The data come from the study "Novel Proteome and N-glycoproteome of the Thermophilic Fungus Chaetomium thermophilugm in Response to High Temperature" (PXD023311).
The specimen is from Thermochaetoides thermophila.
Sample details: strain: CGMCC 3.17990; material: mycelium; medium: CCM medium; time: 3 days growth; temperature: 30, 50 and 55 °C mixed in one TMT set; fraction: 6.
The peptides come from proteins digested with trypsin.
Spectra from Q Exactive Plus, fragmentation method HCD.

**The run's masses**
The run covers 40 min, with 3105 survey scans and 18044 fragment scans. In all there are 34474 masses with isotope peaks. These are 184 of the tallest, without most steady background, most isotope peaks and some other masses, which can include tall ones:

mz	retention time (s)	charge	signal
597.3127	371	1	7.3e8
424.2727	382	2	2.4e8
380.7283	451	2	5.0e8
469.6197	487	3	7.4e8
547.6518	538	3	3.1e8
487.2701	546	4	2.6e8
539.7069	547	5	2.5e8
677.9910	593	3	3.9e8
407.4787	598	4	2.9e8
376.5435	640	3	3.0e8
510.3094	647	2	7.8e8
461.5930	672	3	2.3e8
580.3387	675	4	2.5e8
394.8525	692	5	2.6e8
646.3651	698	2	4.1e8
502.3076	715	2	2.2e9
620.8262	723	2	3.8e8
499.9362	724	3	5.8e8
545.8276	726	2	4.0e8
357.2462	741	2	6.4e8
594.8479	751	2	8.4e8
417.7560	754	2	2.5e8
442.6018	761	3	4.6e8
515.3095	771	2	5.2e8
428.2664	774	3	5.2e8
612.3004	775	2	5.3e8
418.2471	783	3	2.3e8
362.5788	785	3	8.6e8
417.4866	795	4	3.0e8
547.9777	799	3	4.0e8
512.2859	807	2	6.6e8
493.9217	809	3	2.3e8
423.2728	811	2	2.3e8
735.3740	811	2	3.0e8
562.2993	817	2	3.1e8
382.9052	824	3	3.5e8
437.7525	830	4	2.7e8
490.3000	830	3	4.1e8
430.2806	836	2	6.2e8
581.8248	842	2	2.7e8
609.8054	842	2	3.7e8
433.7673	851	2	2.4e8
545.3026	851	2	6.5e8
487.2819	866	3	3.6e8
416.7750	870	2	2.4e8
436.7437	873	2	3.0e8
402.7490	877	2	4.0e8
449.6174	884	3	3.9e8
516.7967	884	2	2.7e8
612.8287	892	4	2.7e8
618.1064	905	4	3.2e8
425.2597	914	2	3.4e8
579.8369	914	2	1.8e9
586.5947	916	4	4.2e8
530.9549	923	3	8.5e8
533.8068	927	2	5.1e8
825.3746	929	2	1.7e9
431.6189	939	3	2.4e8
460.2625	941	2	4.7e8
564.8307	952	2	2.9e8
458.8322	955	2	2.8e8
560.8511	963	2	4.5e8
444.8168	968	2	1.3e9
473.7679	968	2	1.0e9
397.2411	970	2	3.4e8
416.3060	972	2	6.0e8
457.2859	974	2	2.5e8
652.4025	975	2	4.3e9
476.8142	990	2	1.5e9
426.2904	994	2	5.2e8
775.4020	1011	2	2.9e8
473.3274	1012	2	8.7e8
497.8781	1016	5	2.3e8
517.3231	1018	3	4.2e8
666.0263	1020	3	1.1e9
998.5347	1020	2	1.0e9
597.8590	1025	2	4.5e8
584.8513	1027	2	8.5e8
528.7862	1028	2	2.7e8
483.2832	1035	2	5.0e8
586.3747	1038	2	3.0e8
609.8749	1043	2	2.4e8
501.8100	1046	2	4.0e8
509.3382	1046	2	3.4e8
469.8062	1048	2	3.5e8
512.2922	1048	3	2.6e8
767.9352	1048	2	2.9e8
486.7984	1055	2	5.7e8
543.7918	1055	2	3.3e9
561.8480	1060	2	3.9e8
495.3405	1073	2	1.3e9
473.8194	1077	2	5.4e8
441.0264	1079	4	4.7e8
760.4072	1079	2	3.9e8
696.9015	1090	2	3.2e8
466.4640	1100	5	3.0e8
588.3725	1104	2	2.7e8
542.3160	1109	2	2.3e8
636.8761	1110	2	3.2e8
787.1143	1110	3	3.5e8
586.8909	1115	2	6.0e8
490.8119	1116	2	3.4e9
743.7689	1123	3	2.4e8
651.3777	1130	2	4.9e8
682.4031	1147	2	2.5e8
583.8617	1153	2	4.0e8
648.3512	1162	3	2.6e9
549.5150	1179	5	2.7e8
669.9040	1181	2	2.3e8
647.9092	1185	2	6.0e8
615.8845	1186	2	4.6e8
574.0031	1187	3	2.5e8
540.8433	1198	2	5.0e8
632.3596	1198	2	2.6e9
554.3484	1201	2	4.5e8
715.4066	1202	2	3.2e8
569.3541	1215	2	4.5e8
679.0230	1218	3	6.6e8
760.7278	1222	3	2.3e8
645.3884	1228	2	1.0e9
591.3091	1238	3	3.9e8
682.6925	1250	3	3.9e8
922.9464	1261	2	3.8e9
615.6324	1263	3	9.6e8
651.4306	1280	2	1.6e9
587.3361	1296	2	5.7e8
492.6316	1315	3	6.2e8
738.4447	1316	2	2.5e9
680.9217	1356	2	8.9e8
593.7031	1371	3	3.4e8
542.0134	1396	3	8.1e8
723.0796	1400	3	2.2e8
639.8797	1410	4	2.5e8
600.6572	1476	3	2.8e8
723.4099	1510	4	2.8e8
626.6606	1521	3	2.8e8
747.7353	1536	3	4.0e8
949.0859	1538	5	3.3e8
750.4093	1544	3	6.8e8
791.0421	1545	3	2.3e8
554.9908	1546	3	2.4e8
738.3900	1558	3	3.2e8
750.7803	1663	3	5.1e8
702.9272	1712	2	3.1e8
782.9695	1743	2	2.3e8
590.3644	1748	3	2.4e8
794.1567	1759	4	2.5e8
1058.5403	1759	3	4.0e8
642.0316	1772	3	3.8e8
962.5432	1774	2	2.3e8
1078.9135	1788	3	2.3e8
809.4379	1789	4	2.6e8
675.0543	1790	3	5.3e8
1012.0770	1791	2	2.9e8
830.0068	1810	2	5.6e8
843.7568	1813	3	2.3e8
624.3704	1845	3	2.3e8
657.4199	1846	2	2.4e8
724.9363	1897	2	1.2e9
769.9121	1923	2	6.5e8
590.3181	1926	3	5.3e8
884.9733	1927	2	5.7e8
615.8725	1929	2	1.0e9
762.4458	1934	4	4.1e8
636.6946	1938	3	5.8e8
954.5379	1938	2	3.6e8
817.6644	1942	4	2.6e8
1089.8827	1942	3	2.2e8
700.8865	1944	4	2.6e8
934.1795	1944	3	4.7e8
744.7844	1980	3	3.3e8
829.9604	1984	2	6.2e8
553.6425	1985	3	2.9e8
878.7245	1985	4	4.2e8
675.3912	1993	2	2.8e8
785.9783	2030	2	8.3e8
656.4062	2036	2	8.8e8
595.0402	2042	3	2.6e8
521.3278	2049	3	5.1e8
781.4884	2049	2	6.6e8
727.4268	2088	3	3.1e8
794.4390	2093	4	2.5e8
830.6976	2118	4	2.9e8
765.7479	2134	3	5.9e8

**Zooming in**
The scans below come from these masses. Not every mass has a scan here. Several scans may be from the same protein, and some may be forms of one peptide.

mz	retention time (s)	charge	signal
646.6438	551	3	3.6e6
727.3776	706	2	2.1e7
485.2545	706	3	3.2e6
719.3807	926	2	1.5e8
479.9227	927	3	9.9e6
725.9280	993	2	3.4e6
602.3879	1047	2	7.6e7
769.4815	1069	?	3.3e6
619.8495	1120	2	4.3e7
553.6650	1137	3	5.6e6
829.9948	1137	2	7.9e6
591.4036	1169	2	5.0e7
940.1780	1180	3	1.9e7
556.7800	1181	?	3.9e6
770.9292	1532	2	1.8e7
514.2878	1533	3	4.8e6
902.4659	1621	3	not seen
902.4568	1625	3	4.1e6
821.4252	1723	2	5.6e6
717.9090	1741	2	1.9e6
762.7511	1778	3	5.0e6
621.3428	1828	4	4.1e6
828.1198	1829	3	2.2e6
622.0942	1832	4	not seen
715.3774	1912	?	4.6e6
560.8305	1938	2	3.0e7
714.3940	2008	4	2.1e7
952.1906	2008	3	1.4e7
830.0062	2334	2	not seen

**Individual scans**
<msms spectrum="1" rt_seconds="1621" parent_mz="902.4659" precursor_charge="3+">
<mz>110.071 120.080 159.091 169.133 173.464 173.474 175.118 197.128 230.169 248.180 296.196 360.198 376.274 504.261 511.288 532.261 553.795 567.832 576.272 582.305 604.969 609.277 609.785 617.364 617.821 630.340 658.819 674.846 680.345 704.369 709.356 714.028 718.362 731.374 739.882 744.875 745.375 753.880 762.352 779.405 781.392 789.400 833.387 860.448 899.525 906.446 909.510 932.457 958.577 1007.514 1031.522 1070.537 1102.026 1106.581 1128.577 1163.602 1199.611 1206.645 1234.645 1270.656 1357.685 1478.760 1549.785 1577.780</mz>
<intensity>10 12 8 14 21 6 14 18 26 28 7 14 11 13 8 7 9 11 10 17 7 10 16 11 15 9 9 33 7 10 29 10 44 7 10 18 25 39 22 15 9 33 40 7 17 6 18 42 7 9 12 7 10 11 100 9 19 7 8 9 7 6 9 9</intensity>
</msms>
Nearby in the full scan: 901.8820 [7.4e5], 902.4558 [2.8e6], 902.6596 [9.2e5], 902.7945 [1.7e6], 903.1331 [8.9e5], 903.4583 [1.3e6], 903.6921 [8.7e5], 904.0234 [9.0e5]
Best candidate: (+229.16)-REDVMFVGANSAAPVVAWTDNAR
Certainty: 90%
Source protein: ER membrane protein complex subunit 1 (CTHT_0014680, G0S1S9, Chaetomium thermophilum)
Ion assignments: 120.08 F immonium; 159.09 W immonium; 169.13 PV-CO internal; 175.12 y1; 197.13 PV internal; 230.17 cleaved tag; 296.20 PVV internal; 360.20 y3; 504.26 b6²⁺; 553.80 b7²⁺; 576.27 y5; 582.31 b8²⁺; 617.82 b9²⁺; 630.34 b3; 674.85 b10²⁺; 709.36 b11-H2O²⁺; 718.36 b11²⁺; 744.88 b12-H2O²⁺; 745.38 b12-H2O²⁺ M+1; 753.88 b12²⁺; 762.35 y6; 789.40 b13²⁺; 833.39 y7; 860.45 b5; 932.46 y8; 1007.51 b6; 1031.52 y9; 1106.58 b7; 1128.58 y10; 1163.60 b8; 1199.61 y11; 1206.65 a9; 1234.65 b9; 1270.66 y12; 1357.69 y13; 1577.78 b13

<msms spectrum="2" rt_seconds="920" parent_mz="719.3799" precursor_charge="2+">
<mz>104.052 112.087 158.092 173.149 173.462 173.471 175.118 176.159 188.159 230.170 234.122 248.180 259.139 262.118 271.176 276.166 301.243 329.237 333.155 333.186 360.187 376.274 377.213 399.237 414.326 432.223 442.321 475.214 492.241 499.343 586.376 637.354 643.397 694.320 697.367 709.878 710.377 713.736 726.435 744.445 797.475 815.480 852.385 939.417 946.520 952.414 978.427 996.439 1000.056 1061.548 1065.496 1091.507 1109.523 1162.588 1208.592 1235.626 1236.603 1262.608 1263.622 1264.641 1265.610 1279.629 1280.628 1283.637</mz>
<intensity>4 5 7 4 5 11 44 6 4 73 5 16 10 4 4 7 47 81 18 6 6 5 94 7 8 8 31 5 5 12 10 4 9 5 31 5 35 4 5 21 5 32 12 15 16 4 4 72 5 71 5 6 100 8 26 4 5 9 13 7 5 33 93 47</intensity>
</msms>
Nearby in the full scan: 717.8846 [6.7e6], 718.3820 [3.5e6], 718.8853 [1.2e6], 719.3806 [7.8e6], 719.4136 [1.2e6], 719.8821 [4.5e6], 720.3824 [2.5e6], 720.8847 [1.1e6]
Best candidate: (+229.16)-VIGSGTAMDTTR
Certainty: 99%
Source protein: L-lactate dehydrogenase (CTHT_0055530, G0SC13, Chaetomium thermophilum)
Ion assignments: 104.05 M immonium; 112.09 R-NH3 immonium; 158.09 y1-NH3; 175.12 y1; 230.17 cleaved tag; 259.14 y2-NH3; 276.17 y2; 301.24 a1; 329.24 b1; 360.19 y3-NH3; 377.21 y3; 414.33 a2; 442.32 b2; 475.21 y4-NH3; 492.24 y4; 499.34 b3; 586.38 b4; 643.40 b5; 694.32 y6; 710.38 prec-H2O²⁺; 726.44 b6-H2O; 744.45 b6; 797.48 b7-H2O; 815.48 b7; 852.39 y8; 939.42 y9; 946.52 b8; 978.43 y10-H2O; 996.44 y10; 1061.55 b9; 1091.51 y11-H2O; 1109.52 y11; 1162.59 b10

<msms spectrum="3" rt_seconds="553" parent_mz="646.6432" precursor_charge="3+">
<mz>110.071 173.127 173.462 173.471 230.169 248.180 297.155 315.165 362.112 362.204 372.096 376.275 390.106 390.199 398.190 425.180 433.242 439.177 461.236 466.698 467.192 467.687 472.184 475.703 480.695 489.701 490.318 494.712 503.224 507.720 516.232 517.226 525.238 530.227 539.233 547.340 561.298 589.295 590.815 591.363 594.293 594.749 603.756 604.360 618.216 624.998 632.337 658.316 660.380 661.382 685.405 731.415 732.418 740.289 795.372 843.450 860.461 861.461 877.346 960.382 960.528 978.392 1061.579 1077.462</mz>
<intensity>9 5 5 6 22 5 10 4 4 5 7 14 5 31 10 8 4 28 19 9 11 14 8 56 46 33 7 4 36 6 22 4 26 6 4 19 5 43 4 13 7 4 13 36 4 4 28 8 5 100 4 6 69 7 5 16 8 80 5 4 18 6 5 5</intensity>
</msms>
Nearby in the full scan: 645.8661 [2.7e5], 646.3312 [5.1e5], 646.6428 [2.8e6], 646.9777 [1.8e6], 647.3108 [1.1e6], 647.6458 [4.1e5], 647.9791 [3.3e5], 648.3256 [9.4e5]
Best candidate: (+229.16)-C(+57.02)AQC(+47.98)HTVEAGGGNK(+229.16)
Certainty: 90%
Source protein: Cytochrome c (CTHT_0002850, G0RZG2, Chaetomium thermophilum)
Ion assignments: 110.07 H immonium; 230.17 cleaved tag; 362.20 a1; 372.10 C(+47.98)HT-H2O internal; 376.28 y1; 390.11 C(+47.98)HT internal; 390.20 b1; 433.24 a2; 439.18 b5²⁺; 461.24 b2; 480.70 b6-H2O²⁺; 489.70 b6²⁺; 490.32 y2; 530.23 b7-H2O²⁺; 539.23 b7²⁺; 547.34 y3; 561.30 a3; 589.30 b3; 590.82 y10-H2O²⁺; 594.75 b8-H2O²⁺; 603.76 b8²⁺; 604.36 y4; 661.38 y5; 732.42 y6; 740.29 b4; 843.45 y7-H2O; 861.46 y7; 877.35 b5; 960.38 b6-H2O; 960.53 y8; 978.39 b6; 1061.58 y9; 1077.46 b7

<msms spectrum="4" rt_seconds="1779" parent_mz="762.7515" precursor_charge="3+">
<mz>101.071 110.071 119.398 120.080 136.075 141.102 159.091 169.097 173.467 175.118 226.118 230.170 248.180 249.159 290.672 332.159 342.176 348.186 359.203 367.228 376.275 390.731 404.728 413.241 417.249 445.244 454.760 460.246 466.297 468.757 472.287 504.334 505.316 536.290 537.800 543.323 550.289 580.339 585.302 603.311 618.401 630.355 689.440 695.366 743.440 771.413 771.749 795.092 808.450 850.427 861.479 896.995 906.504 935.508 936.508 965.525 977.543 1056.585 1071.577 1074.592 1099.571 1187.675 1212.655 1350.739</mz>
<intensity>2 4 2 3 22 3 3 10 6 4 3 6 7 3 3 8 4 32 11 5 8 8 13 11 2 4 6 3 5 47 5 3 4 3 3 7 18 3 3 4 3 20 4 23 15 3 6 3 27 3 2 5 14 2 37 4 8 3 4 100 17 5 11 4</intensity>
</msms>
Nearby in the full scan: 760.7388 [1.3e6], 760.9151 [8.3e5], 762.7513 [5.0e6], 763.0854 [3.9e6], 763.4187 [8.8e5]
Best candidate: (+229.16)-HVNDLQYLPAYLSAIPSR
Certainty: 99%
Source protein: ER membrane protein complex subunit 1 (CTHT_0014680, G0S1S9, Chaetomium thermophilum)
Ion assignments: 101.07 Q immonium; 110.07 H immonium; 136.08 Y immonium; 141.10 PA-CO internal; 169.10 PA internal; 175.12 y1; 230.17 cleaved tag; 290.67 b3²⁺; 332.16 PAY internal; 342.18 y3-NH3; 348.19 b4²⁺; 359.20 y3; 367.23 b1; 404.73 b5²⁺; 445.24 y8-NH3²⁺; 460.25 b6-NH3²⁺; 466.30 b2; 468.76 b6²⁺; 472.29 y4; 537.80 y10²⁺; 543.32 y5; 550.29 b7²⁺; 580.34 b3; 603.31 PAYLSA internal; 630.36 y6; 695.37 b4; 743.44 y7; 808.45 b5; 906.50 y8; 936.51 b6; 977.54 y9; 1071.58 a7; 1074.59 y10; 1099.57 b7; 1187.68 y11; 1212.66 b8; 1350.74 y12

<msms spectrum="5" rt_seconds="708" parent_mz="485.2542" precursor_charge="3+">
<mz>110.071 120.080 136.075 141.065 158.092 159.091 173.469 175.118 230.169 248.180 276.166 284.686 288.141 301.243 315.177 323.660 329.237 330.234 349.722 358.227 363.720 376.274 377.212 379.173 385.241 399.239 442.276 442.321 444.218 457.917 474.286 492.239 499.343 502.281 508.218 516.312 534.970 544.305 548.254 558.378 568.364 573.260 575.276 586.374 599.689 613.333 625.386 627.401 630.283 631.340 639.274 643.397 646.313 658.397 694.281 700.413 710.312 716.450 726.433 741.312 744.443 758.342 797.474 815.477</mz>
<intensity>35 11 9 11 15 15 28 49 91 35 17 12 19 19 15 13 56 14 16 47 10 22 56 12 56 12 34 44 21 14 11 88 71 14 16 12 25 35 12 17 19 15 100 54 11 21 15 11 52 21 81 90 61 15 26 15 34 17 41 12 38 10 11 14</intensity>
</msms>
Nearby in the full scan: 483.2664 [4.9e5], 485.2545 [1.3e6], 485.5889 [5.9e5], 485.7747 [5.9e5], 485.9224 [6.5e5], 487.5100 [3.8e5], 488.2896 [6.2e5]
Relative to scan 2, the neutral mass is about 16.00 Da heavier. Shared peaks include that scan's b4, b5, b6, b7, y1, y2, y3 and y4. Shifted by that mass: scan 2's y6 to 710.31.
Best candidate: (+229.16)-VIGSGTAM(+15.99)DTTR
Certainty: 99%
Source protein: L-lactate dehydrogenase (CTHT_0055530, G0SC13, Chaetomium thermophilum)
Ion assignments: 158.09 y1-NH3; 175.12 y1; 230.17 cleaved tag; 276.17 y2; 301.24 a1; 329.24 b1; 377.21 y3; 442.32 b2; 492.24 y4; 499.34 b3; 558.38 a4; 568.36 b4-H2O; 575.28 y5-CH4SO; 586.37 b4; 625.39 b5-H2O; 639.27 y5; 643.40 b5; 646.31 y6-CH4SO; 710.31 y6; 716.45 a6; 726.43 b6-H2O; 744.44 b6; 797.47 b7-H2O; 815.48 b7

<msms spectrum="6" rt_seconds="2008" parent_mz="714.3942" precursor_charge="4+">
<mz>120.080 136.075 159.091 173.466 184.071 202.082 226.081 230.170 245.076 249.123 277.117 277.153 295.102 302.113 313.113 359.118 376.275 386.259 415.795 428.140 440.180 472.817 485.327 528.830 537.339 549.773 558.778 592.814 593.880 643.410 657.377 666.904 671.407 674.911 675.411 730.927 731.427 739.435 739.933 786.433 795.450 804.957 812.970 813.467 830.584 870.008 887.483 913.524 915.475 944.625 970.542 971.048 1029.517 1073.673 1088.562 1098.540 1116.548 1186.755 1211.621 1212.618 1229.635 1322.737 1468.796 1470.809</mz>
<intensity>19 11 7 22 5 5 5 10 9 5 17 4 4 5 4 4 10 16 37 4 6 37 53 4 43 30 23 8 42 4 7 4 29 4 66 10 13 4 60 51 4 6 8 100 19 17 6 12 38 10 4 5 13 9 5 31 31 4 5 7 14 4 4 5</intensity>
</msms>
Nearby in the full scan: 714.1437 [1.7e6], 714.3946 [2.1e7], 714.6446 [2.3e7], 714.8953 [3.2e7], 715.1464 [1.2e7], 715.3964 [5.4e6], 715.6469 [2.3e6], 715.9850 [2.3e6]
Best candidate: (+229.16)-GVVWDENSLFEYLENPK(+229.16)K(+229.16)
Certainty: 99%
Source protein: Cytochrome c (CTHT_0002850, G0RZG2, Chaetomium thermophilum)
Ion assignments: 120.08 F immonium; 136.08 Y immonium; 159.09 W immonium; 184.07 NS-H2O internal; 202.08 NS internal; 230.17 cleaved tag; 245.08 DE internal; 249.12 FE-CO internal; 277.12 FE internal; 277.15 YL internal; 302.11 WD internal; 359.12 DEN internal; 376.28 y1; 386.26 b2; 415.80 y3²⁺; 440.18 FEY internal; 472.82 y4²⁺; 485.33 b3; 528.83 y5-NH3²⁺; 537.34 y5²⁺; 593.88 y6²⁺; 643.41 a4; 666.90 y7-NH3²⁺; 671.41 b4; 675.41 y7²⁺; 730.93 y8-H2O²⁺; 731.43 y8-H2O²⁺ M+1; 739.93 y8²⁺; 786.43 b5; 804.96 y9-NH3²⁺; 813.47 y9²⁺; 830.58 y3; 870.01 y10²⁺; 887.48 a6; 913.52 y11²⁺; 915.48 b6; 944.63 y4; 970.54 y12²⁺; 971.05 y12²⁺ M+1; 1029.52 b7; 1073.67 y5; 1098.54 b8-H2O; 1116.55 b8; 1186.76 y6; 1211.62 b9-H2O; 1212.62 b9-H2O M+1; 1229.64 b9

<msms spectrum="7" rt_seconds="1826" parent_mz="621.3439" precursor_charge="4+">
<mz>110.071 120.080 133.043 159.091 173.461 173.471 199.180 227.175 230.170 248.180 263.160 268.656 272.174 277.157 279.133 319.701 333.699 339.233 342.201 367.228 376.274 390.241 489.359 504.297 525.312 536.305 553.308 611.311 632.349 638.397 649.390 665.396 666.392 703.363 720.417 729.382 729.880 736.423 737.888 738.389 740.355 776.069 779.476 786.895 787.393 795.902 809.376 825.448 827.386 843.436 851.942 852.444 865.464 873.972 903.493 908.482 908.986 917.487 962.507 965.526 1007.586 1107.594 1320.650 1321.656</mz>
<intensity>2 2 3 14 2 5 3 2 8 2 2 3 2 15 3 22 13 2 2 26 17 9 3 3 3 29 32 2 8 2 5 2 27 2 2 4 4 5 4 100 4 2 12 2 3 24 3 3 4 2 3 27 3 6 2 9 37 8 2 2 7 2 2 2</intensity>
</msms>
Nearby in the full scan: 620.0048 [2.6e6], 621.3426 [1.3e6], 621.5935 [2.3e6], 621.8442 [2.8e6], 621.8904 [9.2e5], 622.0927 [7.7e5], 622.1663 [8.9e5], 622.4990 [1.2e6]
Best candidate: (+229.16)-HWILLDPDRLEESLC(+57.02)K(+229.16)
Certainty: 99%
Source protein: Ribosomal RNA-processing protein 43 (CTHT_0014300, G0S1P1, Chaetomium thermophilum)
Ion assignments: 110.07 H immonium; 133.04 C(cam) immonium; 159.09 W immonium; 199.18 IL-CO internal; 227.18 IL internal; 230.17 cleaved tag; 268.66 y2²⁺; 277.16 b2²⁺; 333.70 b3²⁺; 339.23 a1; 342.20 LLD internal; 367.23 b1; 376.27 y1; 390.24 b4²⁺; 504.30 b6²⁺; 525.31 a2; 536.31 y2; 553.31 b2; 611.31 PDRLE internal; 632.35 y8²⁺; 638.40 a3; 649.39 y3; 666.39 b3; 729.38 y10-H2O²⁺; 729.88 y10-NH3²⁺; 736.42 y4; 738.39 y10²⁺; 740.36 PDRLEE internal; 779.48 b4; 786.90 y11-H2O²⁺; 787.39 y11-NH3²⁺; 795.90 y11²⁺; 843.44 y12-H2O²⁺; 852.44 y12²⁺; 865.46 y5; 873.97 b12²⁺; 908.48 b13-H2O²⁺; 908.99 y13²⁺; 917.49 b13²⁺; 965.53 y14²⁺; 1007.59 b6; 1107.59 y7

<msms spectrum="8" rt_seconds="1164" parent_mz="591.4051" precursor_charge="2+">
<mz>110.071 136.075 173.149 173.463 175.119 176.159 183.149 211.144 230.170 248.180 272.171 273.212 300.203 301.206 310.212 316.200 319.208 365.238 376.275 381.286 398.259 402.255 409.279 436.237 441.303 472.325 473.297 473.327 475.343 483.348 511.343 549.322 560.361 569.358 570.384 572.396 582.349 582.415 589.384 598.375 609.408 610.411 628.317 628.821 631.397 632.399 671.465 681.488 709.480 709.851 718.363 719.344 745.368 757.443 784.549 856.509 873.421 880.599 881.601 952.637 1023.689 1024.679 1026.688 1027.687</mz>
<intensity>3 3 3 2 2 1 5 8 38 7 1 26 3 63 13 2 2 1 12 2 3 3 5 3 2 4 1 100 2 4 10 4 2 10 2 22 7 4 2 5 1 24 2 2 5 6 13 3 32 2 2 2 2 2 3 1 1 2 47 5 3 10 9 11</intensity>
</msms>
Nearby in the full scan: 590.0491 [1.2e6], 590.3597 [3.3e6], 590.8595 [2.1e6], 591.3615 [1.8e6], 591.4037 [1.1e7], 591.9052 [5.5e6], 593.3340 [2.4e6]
Best candidate: (+229.16)-APIVVPK(+229.16)
Certainty: 99%
Source protein: Tryptophan--tRNA ligase, cytoplasmic (CTHT_0061760, G0SFE5, Chaetomium thermophilum)
Ion assignments: 183.15 PI-CO internal; 211.14 PI internal; 230.17 cleaved tag; 273.21 a1; 301.21 b1; 310.21 PIV internal; 376.28 y1; 398.26 b2; 409.28 PIVV internal; 441.30 y6²⁺; 473.33 y2; 483.35 a3; 511.34 b3; 572.40 y3; 582.42 a4; 610.41 b4; 671.47 y4; 681.49 a5; 709.48 b5; 784.55 y5; 881.60 y6

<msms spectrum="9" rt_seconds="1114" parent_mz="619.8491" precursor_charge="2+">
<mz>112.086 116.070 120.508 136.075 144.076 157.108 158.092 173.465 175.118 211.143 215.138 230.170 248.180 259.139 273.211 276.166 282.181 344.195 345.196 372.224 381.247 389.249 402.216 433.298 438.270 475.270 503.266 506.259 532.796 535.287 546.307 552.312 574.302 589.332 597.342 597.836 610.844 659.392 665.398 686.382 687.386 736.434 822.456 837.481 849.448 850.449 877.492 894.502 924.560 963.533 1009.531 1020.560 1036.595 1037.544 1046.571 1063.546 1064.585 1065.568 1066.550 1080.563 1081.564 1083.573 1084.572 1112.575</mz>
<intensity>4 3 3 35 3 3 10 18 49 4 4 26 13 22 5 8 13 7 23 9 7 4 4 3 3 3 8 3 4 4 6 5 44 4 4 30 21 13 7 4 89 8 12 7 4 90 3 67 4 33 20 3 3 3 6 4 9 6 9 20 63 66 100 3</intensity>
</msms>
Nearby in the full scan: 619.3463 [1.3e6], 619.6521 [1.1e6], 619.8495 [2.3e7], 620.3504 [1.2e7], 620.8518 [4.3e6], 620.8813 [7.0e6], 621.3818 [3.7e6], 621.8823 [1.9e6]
Best candidate: (+229.16)-DGTALYLTR
Certainty: 99%
Source protein: arginine--tRNA ligase (CTHT_0039930, G0S8Q1, Chaetomium thermophilum)
Ion assignments: 112.09 R-NH3 immonium; 136.08 Y immonium; 157.11 y1-H2O; 158.09 y1-NH3; 175.12 y1; 215.14 LT internal; 230.17 cleaved tag; 259.14 y2-NH3; 276.17 y2; 345.20 b1; 372.22 y3-NH3; 389.25 y3; 402.22 b2; 475.27 a3; 503.27 b3; 535.29 y4-NH3; 546.31 a4; 552.31 y4; 574.30 b4; 610.84 prec-H2O²⁺; 659.39 a5; 665.40 y5; 687.39 b5; 736.43 y6; 822.46 a6; 837.48 y7; 850.45 b6; 894.50 y8; 963.53 b7; 1046.57 b8-H2O; 1064.59 b8

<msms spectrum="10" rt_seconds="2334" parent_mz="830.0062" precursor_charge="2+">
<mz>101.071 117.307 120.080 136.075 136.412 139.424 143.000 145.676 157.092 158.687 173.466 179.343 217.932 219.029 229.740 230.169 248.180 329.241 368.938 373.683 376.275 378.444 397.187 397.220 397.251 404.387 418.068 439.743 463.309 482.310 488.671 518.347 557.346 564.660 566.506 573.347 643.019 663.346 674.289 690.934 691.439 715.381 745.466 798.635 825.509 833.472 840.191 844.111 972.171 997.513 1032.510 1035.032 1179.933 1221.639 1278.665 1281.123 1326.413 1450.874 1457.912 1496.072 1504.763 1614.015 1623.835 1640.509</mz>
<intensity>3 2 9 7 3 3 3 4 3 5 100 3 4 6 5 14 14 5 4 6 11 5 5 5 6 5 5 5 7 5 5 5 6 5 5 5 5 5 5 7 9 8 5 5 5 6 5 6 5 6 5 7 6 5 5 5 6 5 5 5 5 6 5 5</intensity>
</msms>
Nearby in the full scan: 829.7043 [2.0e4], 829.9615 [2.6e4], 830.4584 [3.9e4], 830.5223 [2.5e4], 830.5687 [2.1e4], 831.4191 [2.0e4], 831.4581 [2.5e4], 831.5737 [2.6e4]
Best candidate: unassigned

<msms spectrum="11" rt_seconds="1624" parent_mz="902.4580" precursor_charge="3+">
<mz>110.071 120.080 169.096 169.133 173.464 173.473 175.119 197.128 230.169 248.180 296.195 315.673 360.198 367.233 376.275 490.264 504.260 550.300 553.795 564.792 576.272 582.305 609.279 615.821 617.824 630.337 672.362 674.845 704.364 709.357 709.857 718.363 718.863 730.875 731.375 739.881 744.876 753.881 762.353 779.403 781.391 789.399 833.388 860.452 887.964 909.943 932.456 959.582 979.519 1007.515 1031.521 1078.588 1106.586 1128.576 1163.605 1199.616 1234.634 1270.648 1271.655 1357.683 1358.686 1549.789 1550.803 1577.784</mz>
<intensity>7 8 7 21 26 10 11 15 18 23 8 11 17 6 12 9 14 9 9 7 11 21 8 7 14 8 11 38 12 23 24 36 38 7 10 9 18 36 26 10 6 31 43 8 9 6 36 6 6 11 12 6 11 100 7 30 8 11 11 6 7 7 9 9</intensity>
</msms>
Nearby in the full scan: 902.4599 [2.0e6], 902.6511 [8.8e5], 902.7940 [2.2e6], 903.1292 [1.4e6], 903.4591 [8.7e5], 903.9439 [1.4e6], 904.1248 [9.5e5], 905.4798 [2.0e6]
The same precursor as scan 1 and at about the same time. The peaks in common include that scan's y6, y7, y8, y9, y10, y11, y12 and y13.
Best candidate: (+229.16)-REDVMFVGANSAAPVVAWTDNAR
Certainty: 99%
Source protein: ER membrane protein complex subunit 1 (CTHT_0014680, G0S1S9, Chaetomium thermophilum)
Ion assignments: 120.08 F immonium; 169.10 AP internal; 169.13 PV-CO internal; 175.12 y1; 197.13 PV internal; 230.17 cleaved tag; 296.20 PVV internal; 315.67 b3²⁺; 360.20 y3; 367.23 APVV internal; 504.26 b6²⁺; 553.80 b7²⁺; 564.79 y10²⁺; 576.27 y5; 582.31 b8²⁺; 617.82 b9²⁺; 630.34 b3; 674.85 b10²⁺; 709.36 b11-H2O²⁺; 709.86 b11-H2O²⁺ M+1; 718.36 b11²⁺; 718.86 b11²⁺ M+1; 744.88 b12-H2O²⁺; 753.88 b12²⁺; 762.35 y6; 789.40 b13²⁺; 833.39 y7; 860.45 b5; 932.46 y8; 979.52 a6; 1007.52 b6; 1031.52 y9; 1078.59 a7; 1106.59 b7; 1128.58 y10; 1163.61 b8; 1199.62 y11; 1234.63 b9; 1270.65 y12; 1271.66 y12 M+1; 1357.68 y13; 1358.69 y13 M+1; 1549.79 a13; 1550.80 a13 M+1; 1577.78 b13

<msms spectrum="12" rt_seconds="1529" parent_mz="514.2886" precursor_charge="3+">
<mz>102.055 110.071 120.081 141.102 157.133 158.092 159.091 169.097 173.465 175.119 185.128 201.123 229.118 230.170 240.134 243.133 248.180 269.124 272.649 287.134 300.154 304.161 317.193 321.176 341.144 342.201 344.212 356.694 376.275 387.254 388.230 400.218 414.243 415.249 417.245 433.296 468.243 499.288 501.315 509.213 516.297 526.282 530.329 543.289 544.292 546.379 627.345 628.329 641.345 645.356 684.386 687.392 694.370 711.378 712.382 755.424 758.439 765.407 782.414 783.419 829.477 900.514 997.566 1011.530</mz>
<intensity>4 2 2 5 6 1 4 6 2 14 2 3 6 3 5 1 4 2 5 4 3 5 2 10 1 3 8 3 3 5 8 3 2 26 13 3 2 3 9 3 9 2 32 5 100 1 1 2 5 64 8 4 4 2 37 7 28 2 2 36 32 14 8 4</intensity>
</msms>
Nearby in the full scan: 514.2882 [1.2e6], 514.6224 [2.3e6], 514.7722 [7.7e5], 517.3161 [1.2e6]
Best candidate: (+229.16)-NAEPAAIDLLER
Certainty: 99%
Source protein: Mitogen-activated protein kinase (CTHT_0039110, G0S3W4, Chaetomium thermophilum)
Ion assignments: 102.06 E immonium; 141.10 PA-CO internal; 157.13 AI-CO internal; 158.09 y1-NH3; 169.10 PA internal; 175.12 y1; 185.13 AI internal; 201.12 ID-CO internal; 229.12 ID internal; 230.17 cleaved tag; 240.13 PAA internal; 243.13 LE internal; 287.13 y2-NH3; 300.15 AID internal; 304.16 y2; 342.20 IDL internal; 344.21 b1; 387.25 a2; 400.22 y3-NH3; 415.25 b2; 417.25 y3; 468.24 PAAID internal; 499.29 y9²⁺; 516.30 a3; 526.28 b3-H2O; 530.33 y4; 544.29 b3; 627.35 y5-H2O; 628.33 y5-NH3; 641.35 b4; 645.36 y5; 684.39 a5; 694.37 b5-H2O; 712.38 b5; 755.42 a6; 758.44 y6; 765.41 b6-H2O; 783.42 b6; 829.48 y7; 900.51 y8; 997.57 y9; 1011.53 b8

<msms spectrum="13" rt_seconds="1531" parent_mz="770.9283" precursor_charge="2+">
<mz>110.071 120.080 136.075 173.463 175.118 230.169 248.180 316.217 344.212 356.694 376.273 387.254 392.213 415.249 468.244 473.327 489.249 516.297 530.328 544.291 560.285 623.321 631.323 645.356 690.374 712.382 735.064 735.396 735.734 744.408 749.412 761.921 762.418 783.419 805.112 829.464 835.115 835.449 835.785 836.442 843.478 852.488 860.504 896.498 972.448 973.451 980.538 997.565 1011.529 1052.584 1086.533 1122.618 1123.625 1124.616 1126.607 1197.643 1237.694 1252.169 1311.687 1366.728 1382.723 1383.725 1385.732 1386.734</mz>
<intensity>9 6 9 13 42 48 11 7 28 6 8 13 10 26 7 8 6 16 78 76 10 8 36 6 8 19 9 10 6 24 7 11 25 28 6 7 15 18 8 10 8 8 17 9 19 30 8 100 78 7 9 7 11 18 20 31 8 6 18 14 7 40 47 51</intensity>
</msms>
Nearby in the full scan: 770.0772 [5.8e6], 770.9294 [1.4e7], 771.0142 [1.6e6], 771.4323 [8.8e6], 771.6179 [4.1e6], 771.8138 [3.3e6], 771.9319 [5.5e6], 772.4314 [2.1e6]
The same neutral mass as scan 12, in a different charge state and at about the same time. The peaks in common include scan 12's b3, b5, b6, b8, y1, y4, y5 and y9.
Best candidate: (+229.16)-NAEPAAIDLLER
Certainty: 99%
Source protein: Mitogen-activated protein kinase (CTHT_0039110, G0S3W4, Chaetomium thermophilum)
Ion assignments: 175.12 y1; 230.17 cleaved tag; 316.22 a1; 344.21 b1; 387.25 a2; 415.25 b2; 468.24 PAAID internal; 516.30 a3; 530.33 y4; 544.29 b3; 645.36 y5; 712.38 b5; 761.92 prec-H2O²⁺; 762.42 prec-NH3²⁺; 783.42 b6; 896.50 b7; 980.54 y9-NH3; 997.57 y9; 1011.53 b8; 1124.62 b9; 1126.61 y10; 1197.64 y11; 1237.69 b10; 1366.73 b11

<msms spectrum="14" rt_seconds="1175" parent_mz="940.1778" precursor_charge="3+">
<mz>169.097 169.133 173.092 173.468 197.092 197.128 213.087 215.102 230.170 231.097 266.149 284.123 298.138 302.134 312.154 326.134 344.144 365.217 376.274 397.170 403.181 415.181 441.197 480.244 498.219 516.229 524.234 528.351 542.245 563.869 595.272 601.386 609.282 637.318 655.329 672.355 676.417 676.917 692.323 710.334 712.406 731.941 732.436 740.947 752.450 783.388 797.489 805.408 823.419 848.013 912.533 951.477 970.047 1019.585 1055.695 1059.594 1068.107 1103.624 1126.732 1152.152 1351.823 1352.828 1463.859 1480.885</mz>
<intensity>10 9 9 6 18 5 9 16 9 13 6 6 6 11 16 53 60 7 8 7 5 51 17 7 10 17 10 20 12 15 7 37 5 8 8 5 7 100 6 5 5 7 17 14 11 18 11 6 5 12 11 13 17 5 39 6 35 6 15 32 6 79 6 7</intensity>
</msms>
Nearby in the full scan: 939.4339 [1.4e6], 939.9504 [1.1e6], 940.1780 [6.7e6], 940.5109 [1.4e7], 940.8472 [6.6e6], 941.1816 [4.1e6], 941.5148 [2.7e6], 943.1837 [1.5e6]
Best candidate: (+42.01)-ATEATPAPVDETLQPEAPK(+229.16)PQK(+229.16)
Certainty: 99%
Source protein: Tryptophan--tRNA ligase, cytoplasmic (CTHT_0061760, G0SFE5, Chaetomium thermophilum)
Ion assignments: 169.10 PA internal; 169.13 PV-CO internal; 173.09 AT internal; 197.09 b2-H2O; 197.13 PV internal; 213.09 TE-H2O internal; 215.10 b2; 230.17 cleaved tag; 231.10 TE internal; 266.15 PAP internal; 284.12 TEA-H2O internal; 298.14 PEA internal; 302.13 TEA internal; 312.15 PVD internal; 326.13 b3-H2O; 344.14 b3; 365.22 PAPV internal; 376.27 y1; 397.17 b4-H2O; 403.18 TEAT internal; 415.18 b4; 441.20 PVDE internal; 480.24 PAPVD internal; 498.22 b5-H2O; 516.23 b5; 528.35 y5²⁺; 542.25 PVDET internal; 563.87 y6²⁺; 595.27 b6-H2O; 601.39 y3; 609.28 PAPVDE internal; 655.33 PVDETL internal; 676.92 y8²⁺; 731.94 y9-H2O²⁺; 732.44 y9-NH3²⁺; 740.95 y9²⁺; 752.45 PEAPK(+229.16) internal; 797.49 y10²⁺; 848.01 y11²⁺; 912.53 y12²⁺; 970.05 y13²⁺; 1019.59 y14²⁺; 1055.70 y5; 1059.59 y15-NH3²⁺; 1068.11 y15²⁺; 1103.62 y16²⁺; 1126.73 y6; 1152.15 y17²⁺; 1352.83 y8; 1463.86 y9-NH3; 1480.89 y9

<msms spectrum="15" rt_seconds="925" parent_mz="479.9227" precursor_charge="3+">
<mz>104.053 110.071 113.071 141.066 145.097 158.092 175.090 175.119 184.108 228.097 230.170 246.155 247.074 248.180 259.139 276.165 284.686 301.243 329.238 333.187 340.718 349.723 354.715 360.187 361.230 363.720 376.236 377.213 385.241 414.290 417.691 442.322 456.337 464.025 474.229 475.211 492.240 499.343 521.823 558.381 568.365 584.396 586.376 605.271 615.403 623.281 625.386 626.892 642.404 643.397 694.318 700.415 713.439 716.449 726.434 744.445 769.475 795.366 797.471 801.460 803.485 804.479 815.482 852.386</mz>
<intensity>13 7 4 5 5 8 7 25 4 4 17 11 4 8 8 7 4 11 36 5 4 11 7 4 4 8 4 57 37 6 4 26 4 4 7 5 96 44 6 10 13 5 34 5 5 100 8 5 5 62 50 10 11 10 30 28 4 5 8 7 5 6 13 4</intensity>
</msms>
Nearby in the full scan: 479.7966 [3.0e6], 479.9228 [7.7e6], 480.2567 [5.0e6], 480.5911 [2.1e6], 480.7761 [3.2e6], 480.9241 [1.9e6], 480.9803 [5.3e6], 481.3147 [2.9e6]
The same neutral mass as scan 2, at another charge and at about the same time. Shared peaks include scan 2's b6, b7, y1, y2, y3, y4, y6 and y8.
Best candidate: (+229.16)-VIGSGTAMDTTR
Certainty: 99%
Source protein: L-lactate dehydrogenase (CTHT_0055530, G0SC13, Chaetomium thermophilum)
Ion assignments: 104.05 M immonium; 158.09 y1-NH3; 175.12 y1; 230.17 cleaved tag; 247.07 MD internal; 259.14 y2-NH3; 276.17 y2; 301.24 a1; 329.24 b1; 360.19 y3-NH3; 377.21 y3; 417.69 y8-H2O²⁺; 442.32 b2; 474.23 y4-H2O; 475.21 y4-NH3; 492.24 y4; 499.34 b3; 558.38 a4; 568.37 b4-H2O; 586.38 b4; 605.27 y5-H2O; 615.40 a5; 623.28 y5; 625.39 b5-H2O; 643.40 b5; 694.32 y6; 716.45 a6; 726.43 b6-H2O; 744.45 b6; 795.37 y7; 797.47 b7-H2O; 815.48 b7; 852.39 y8

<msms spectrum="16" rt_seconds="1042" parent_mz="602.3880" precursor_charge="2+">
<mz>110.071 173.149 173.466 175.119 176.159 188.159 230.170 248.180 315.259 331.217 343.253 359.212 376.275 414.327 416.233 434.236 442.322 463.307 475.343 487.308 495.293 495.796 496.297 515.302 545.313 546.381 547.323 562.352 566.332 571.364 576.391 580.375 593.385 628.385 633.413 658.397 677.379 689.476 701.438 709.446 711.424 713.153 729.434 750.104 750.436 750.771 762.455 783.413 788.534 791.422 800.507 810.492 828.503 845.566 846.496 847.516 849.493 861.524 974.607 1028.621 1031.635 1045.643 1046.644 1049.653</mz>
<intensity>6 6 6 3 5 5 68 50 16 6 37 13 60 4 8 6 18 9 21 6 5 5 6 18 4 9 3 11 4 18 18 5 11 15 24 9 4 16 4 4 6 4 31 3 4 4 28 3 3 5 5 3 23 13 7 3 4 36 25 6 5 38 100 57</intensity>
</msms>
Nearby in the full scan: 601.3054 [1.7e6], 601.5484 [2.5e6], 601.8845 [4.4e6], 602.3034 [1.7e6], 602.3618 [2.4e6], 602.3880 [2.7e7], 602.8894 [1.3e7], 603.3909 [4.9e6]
Best candidate: (+229.16)-LVESAVK(+229.16)
Certainty: 90%
Source protein: Putative heat shock protein (CTHT_0008010, G0RZX9, Chaetomium thermophilum)
Ion assignments: 230.17 cleaved tag; 315.26 a1; 343.25 b1; 376.28 y1; 414.33 a2; 442.32 b2; 475.34 y2; 546.38 y3; 571.36 b3; 593.39 prec-H2O²⁺; 633.41 y4; 658.40 b4; 701.44 a5; 711.42 b5-H2O; 729.43 b5; 762.46 y5; 800.51 a6; 810.49 b6-H2O; 828.50 b6; 861.52 y6

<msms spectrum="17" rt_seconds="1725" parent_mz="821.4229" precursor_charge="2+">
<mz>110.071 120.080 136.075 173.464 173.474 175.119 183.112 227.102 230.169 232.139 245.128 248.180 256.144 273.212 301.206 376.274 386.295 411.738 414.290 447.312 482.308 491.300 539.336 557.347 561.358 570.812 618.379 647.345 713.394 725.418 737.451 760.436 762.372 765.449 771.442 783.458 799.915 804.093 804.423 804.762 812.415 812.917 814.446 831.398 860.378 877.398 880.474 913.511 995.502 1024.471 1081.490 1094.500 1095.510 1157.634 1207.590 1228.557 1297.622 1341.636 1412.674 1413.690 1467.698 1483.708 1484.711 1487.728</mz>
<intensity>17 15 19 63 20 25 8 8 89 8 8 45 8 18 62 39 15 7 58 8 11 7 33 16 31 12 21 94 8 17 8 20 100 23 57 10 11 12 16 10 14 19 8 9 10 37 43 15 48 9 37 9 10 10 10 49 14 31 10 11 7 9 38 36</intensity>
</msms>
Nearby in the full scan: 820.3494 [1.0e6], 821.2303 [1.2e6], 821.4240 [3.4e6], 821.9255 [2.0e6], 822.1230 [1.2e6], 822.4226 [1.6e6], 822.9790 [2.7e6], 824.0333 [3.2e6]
Best candidate: (+229.16)-AIFGFN(+0.98)DSTNIGR
Certainty: 99%
Source protein: Tryptophan--tRNA ligase, cytoplasmic (CTHT_0061760, G0SFE5, Chaetomium thermophilum)
Ion assignments: 120.08 F immonium; 175.12 y1; 230.17 cleaved tag; 232.14 y2; 273.21 a1; 301.21 b1; 386.30 a2; 414.29 b2; 561.36 b3; 618.38 b4; 647.35 y6; 737.45 a5; 762.37 y7; 765.45 b5; 812.42 prec-H2O²⁺; 812.92 prec-NH3²⁺; 860.38 y8-NH3; 877.40 y8; 880.47 b6; 995.50 b7; 1024.47 y9; 1081.49 y10; 1228.56 y11; 1297.62 b10; 1341.64 y12

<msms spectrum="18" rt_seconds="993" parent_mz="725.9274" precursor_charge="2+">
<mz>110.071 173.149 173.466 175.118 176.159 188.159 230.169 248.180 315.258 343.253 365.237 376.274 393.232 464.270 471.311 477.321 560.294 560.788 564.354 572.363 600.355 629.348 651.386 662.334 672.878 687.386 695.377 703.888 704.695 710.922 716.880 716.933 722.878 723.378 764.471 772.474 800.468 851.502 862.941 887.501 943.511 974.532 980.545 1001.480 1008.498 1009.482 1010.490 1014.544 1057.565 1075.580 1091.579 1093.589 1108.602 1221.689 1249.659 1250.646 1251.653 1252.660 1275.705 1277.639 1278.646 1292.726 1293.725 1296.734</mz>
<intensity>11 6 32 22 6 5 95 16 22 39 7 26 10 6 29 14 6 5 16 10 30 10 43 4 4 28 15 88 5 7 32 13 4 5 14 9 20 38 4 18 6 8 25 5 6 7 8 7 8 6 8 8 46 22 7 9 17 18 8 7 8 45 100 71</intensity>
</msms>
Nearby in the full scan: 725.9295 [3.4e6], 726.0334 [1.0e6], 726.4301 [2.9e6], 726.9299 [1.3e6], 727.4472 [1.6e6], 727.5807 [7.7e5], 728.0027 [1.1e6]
Best candidate: (+229.16)-LQESISSTK(+229.16)
Certainty: 99%
Source protein: Putative aryl-alcohol protein (CTHT_0046570, G0S9N9, Chaetomium thermophilum)
Ion assignments: 230.17 cleaved tag; 315.26 a1; 343.25 b1; 376.27 y1; 471.31 b2; 477.32 y2; 564.35 y3; 572.36 a3; 600.36 b3; 651.39 y4; 687.39 b4; 764.47 y5; 772.47 a5; 800.47 b5; 851.50 y6; 887.50 b6; 974.53 b7; 980.55 y7; 1057.57 b8-H2O; 1075.58 b8; 1091.58 y8-NH3; 1108.60 y8

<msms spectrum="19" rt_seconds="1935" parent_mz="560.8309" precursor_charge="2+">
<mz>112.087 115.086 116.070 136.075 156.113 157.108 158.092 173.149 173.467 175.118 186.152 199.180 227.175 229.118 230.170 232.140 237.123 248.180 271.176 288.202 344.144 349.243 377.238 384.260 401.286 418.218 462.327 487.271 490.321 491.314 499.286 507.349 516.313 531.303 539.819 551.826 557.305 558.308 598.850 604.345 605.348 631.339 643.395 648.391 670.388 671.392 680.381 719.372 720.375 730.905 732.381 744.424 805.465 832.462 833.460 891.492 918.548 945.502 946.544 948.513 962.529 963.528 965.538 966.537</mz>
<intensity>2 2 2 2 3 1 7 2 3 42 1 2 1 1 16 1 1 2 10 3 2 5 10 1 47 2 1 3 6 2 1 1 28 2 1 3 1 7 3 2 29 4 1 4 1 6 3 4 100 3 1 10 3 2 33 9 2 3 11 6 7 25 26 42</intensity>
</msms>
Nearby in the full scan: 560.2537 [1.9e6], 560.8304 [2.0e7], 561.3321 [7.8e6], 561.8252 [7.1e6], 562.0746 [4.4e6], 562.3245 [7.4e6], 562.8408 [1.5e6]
Best candidate: (+229.16)-FLDDILR
Certainty: 99%
Source protein: arginine--tRNA ligase (CTHT_0039930, G0S8Q1, Chaetomium thermophilum)
Ion assignments: 112.09 R-NH3 immonium; 157.11 y1-H2O; 158.09 y1-NH3; 175.12 y1; 199.18 IL-CO internal; 227.18 IL internal; 229.12 LD internal; 230.17 cleaved tag; 271.18 y2-NH3; 288.20 y2; 344.14 LDD internal; 349.24 a1; 377.24 b1; 384.26 y3-NH3; 401.29 y3; 462.33 a2; 490.32 b2; 499.29 y4-NH3; 516.31 y4; 551.83 prec-H2O²⁺; 605.35 b3; 631.34 y5; 720.38 b4; 744.42 y6; 805.47 a5; 833.46 b5; 918.55 a6; 946.54 b6

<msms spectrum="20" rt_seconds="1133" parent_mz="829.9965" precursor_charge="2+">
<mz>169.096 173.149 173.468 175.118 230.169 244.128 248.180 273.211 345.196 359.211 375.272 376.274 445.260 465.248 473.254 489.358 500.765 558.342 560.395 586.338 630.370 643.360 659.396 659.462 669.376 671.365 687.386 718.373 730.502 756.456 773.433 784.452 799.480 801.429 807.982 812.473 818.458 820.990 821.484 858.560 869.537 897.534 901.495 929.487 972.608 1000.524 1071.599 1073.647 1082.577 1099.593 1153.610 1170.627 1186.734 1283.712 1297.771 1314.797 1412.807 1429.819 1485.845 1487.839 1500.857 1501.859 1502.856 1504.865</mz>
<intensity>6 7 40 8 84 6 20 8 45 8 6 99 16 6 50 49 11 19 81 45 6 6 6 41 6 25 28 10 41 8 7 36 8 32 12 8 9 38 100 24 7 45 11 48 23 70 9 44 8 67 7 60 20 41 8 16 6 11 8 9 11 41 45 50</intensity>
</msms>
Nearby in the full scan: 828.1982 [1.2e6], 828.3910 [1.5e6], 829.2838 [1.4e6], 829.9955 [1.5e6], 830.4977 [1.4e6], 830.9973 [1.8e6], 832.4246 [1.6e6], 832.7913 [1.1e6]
Best candidate: (+229.16)-DQLTNQAVAIK(+229.16)
Certainty: 99%
Source protein: Mitogen-activated protein kinase (CTHT_0039110, G0S3W4, Chaetomium thermophilum)
Ion assignments: 230.17 cleaved tag; 345.20 b1; 376.27 y1; 445.26 a2; 473.25 b2; 489.36 y2; 558.34 a3; 560.40 y3; 586.34 b3; 659.46 y4; 669.38 b4-H2O; 687.39 b4; 730.50 y5; 773.43 a5; 801.43 b5; 820.99 prec-H2O²⁺; 821.48 prec-NH3²⁺; 858.56 y6; 901.50 a6; 929.49 b6; 972.61 y7; 1000.52 b7; 1071.60 a8; 1073.65 y8; 1099.59 b8; 1153.61 b9-NH3; 1170.63 b9; 1186.73 y9; 1283.71 b10; 1297.77 y10-NH3; 1314.80 y10

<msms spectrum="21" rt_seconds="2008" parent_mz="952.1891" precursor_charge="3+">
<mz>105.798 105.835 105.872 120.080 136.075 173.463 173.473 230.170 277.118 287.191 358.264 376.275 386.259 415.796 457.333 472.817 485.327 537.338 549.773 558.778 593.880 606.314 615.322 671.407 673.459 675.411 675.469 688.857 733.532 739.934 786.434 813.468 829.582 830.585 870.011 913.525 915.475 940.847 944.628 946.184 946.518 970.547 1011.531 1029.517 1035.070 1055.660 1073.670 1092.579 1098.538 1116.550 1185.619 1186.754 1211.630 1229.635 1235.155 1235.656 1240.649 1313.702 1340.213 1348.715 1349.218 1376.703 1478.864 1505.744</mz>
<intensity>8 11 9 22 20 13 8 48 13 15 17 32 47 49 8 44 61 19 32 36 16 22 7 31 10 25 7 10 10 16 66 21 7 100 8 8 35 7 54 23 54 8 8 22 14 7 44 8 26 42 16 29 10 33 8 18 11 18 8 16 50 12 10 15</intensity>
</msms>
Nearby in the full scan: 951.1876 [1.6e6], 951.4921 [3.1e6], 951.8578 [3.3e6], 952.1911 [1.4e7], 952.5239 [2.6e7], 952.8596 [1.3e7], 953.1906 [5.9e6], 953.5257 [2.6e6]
Same neutral mass as scan 6, at another charge and at about the same time. Shared peaks include that scan's y6, y6²⁺, y7²⁺, y8²⁺, y9²⁺, y10²⁺, y11²⁺ and y12²⁺.
Best candidate: (+229.16)-GVVWDENSLFEYLENPK(+229.16)K(+229.16)
Certainty: 99%
Source protein: Cytochrome c (CTHT_0002850, G0RZG2, Chaetomium thermophilum)
Ion assignments: 120.08 F immonium; 136.08 Y immonium; 230.17 cleaved tag; 277.12 FE internal; 287.19 b1; 358.26 a2; 376.28 y1; 386.26 b2; 415.80 y3²⁺; 457.33 a3; 472.82 y4²⁺; 485.33 b3; 537.34 y5²⁺; 593.88 y6²⁺; 671.41 b4; 675.41 y7²⁺; 733.53 y2; 739.93 y8²⁺; 786.43 b5; 813.47 y9²⁺; 830.59 y3; 870.01 y10²⁺; 913.53 y11²⁺; 915.48 b6; 944.63 y4; 946.18 prec-H2O³⁺; 946.52 prec-NH3³⁺; 970.55 y12²⁺; 1029.52 b7; 1035.07 y13²⁺; 1055.66 y5-H2O; 1073.67 y5; 1092.58 y14²⁺; 1098.54 b8-H2O; 1116.55 b8; 1185.62 y15²⁺; 1186.75 y6; 1211.63 b9-H2O; 1229.64 b9; 1235.16 y16²⁺; 1235.66 y16²⁺ M+1; 1348.72 a10; 1376.70 b10; 1478.86 y8; 1505.74 b11

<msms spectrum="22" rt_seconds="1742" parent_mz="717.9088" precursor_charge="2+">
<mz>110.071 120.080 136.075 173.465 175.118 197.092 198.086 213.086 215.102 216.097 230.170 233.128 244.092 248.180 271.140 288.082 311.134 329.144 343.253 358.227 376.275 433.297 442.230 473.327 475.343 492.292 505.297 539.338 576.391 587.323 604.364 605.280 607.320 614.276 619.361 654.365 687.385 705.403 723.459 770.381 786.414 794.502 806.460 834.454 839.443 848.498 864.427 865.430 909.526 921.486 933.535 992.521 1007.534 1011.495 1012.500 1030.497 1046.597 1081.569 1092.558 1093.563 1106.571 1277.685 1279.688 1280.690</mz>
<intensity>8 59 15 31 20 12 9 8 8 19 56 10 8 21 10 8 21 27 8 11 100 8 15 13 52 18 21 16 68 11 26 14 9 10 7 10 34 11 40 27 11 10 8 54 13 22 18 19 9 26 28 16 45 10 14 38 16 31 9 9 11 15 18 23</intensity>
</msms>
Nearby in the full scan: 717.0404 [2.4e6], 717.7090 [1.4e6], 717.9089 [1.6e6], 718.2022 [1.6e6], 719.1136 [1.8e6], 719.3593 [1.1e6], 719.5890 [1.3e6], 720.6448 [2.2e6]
Best candidate: (+229.16)-LEDAQFLLTR
Certainty: 40%
Source protein: Beige protein homolog 1 (CTHT_0008150, G0RZZ3, Chaetomium thermophilum), if the peptide is right
Ion assignments: 120.08 F immonium; 175.12 y1; 230.17 cleaved tag; 343.25 b1; 587.32 b3; 786.41 b5; 848.50 y7; 1092.56 y9; 1093.56 y9 M+1

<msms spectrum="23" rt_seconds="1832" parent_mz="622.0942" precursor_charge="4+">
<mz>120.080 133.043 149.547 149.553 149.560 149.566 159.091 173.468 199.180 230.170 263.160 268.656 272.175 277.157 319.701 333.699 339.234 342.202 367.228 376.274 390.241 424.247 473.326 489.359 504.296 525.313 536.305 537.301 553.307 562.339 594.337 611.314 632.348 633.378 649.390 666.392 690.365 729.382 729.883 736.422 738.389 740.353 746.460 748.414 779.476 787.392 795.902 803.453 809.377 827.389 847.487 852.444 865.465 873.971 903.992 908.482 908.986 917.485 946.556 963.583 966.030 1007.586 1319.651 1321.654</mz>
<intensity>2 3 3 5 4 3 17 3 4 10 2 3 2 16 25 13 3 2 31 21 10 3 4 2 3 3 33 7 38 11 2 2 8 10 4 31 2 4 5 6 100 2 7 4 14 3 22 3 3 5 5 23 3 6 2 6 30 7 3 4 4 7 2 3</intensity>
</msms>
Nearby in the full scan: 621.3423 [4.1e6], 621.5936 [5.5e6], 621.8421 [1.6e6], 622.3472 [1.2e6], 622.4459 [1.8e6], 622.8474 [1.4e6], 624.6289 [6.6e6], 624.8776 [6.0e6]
Best candidate: (+229.16)-HWILLDPDRLEESLC(+57.02)K(+229.16) with an M+3 precursor
Certainty: 99%
Source protein: Ribosomal RNA-processing protein 43 (CTHT_0014300, G0S1P1, Chaetomium thermophilum)
Ion assignments: 133.04 C(cam) immonium; 159.09 W immonium; 230.17 cleaved tag; 268.66 y2²⁺; 277.16 b2²⁺; 333.70 b3²⁺; 339.23 a1; 342.20 LLD internal; 367.23 b1; 376.27 y1; 390.24 b4²⁺; 504.30 b6²⁺; 525.31 a2; 536.31 y2; 553.31 b2; 611.31 PDRLE internal; 632.35 y8²⁺; 649.39 y3; 666.39 b3; 729.38 y10-H2O²⁺; 729.88 y10-H2O²⁺ M+1; 736.42 y4; 738.39 y10²⁺; 740.35 PDRLEE internal; 779.48 b4; 787.39 y11-NH3²⁺; 795.90 y11²⁺; 852.44 y12²⁺; 865.47 y5; 873.97 b12²⁺; 908.48 b13-H2O²⁺; 908.99 y13²⁺; 917.49 b13²⁺; 1007.59 b6

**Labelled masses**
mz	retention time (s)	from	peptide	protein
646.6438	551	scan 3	(+229.16)-C(+57.02)AQC(+47.98)HTVEAGGGNK(+229.16)	Cytochrome c (G0RZG2)
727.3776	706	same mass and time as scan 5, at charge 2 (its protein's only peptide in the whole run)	(+229.16)-VIGSGTAM(+15.99)DTTR	L-lactate dehydrogenase (G0SC13) (rests on one peptide)
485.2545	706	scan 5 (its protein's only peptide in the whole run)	(+229.16)-VIGSGTAM(+15.99)DTTR	L-lactate dehydrogenase (G0SC13) (rests on one peptide)
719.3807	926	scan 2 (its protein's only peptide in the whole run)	(+229.16)-VIGSGTAMDTTR	L-lactate dehydrogenase (G0SC13) (rests on one peptide)
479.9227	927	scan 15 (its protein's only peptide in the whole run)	(+229.16)-VIGSGTAMDTTR	L-lactate dehydrogenase (G0SC13) (rests on one peptide)
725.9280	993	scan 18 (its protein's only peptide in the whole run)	(+229.16)-LQESISSTK(+229.16)	Putative aryl-alcohol protein (G0S9N9) (rests on one peptide)
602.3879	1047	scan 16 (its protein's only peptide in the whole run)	(+229.16)-LVESAVK(+229.16)	Putative heat shock protein (G0RZX9) (rests on one peptide)
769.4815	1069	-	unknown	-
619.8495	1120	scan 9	(+229.16)-DGTALYLTR	arginine--tRNA ligase (G0S8Q1)
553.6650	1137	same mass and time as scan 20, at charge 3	(+229.16)-DQLTNQAVAIK(+229.16)	Mitogen-activated protein kinase (G0S3W4)
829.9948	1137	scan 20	(+229.16)-DQLTNQAVAIK(+229.16)	Mitogen-activated protein kinase (G0S3W4)
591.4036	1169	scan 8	(+229.16)-APIVVPK(+229.16)	Tryptophan--tRNA ligase, cytoplasmic (G0SFE5)
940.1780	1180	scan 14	(+42.01)-ATEATPAPVDETLQPEAPK(+229.16)PQK(+229.16)	Tryptophan--tRNA ligase, cytoplasmic (G0SFE5)
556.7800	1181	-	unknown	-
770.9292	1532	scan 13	(+229.16)-NAEPAAIDLLER	Mitogen-activated protein kinase (G0S3W4)
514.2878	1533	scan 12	(+229.16)-NAEPAAIDLLER	Mitogen-activated protein kinase (G0S3W4)
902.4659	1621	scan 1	(+229.16)-REDVMFVGANSAAPVVAWTDNAR	ER membrane protein complex subunit 1 (G0S1S9)
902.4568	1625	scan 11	(+229.16)-REDVMFVGANSAAPVVAWTDNAR	ER membrane protein complex subunit 1 (G0S1S9)
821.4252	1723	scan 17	(+229.16)-AIFGFN(+0.98)DSTNIGR	Tryptophan--tRNA ligase, cytoplasmic (G0SFE5)
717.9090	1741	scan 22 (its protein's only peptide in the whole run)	(+229.16)-LEDAQFLLTR (only a guess)	Beige protein homolog 1 (G0RZZ3), if the peptide is right (rests on one peptide)
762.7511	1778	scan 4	(+229.16)-HVNDLQYLPAYLSAIPSR	ER membrane protein complex subunit 1 (G0S1S9)
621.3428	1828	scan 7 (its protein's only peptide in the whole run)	(+229.16)-HWILLDPDRLEESLC(+57.02)K(+229.16)	Ribosomal RNA-processing protein 43 (G0S1P1) (rests on one peptide)
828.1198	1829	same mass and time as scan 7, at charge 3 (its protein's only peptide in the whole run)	(+229.16)-HWILLDPDRLEESLC(+57.02)K(+229.16)	Ribosomal RNA-processing protein 43 (G0S1P1) (rests on one peptide)
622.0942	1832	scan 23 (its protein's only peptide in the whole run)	(+229.16)-HWILLDPDRLEESLC(+57.02)K(+229.16) with an M+3 precursor	Ribosomal RNA-processing protein 43 (G0S1P1) (rests on one peptide)
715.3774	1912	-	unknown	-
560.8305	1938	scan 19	(+229.16)-FLDDILR	arginine--tRNA ligase (G0S8Q1)
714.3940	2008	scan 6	(+229.16)-GVVWDENSLFEYLENPK(+229.16)K(+229.16)	Cytochrome c (G0RZG2)
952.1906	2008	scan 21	(+229.16)-GVVWDENSLFEYLENPK(+229.16)K(+229.16)	Cytochrome c (G0RZG2)
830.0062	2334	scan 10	unknown	-

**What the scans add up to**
- Scans 1, 4 and 11: 2 peptides of ER membrane protein complex subunit 1 (CTHT_0014680, G0S1S9, Chaetomium thermophilum). These scans cover residues 805-827 and 1035-1052 of its 1567 residues.
- Scans 3, 6 and 21: 2 peptides of Cytochrome c (CTHT_0002850, G0RZG2, Chaetomium thermophilum). These scans cover residues 19-32 and 61-78 of its 108 residues.
- Scans 8, 14 and 17: 3 peptides of Tryptophan--tRNA ligase, cytoplasmic (CTHT_0061760, G0SFE5, Chaetomium thermophilum). These scans cover residues 2-23, 205-217 and 417-423 of its 492 residues.
- Scans 9 and 19: 2 peptides of arginine--tRNA ligase (CTHT_0039930, G0S8Q1, Chaetomium thermophilum). These scans cover residues 374-382 and 450-456 of its 639 residues.
- Scans 12, 13 and 20: 2 peptides of Mitogen-activated protein kinase (CTHT_0039110, G0S3W4, Chaetomium thermophilum). These scans cover residues 39-49 and 267-278 of its 364 residues.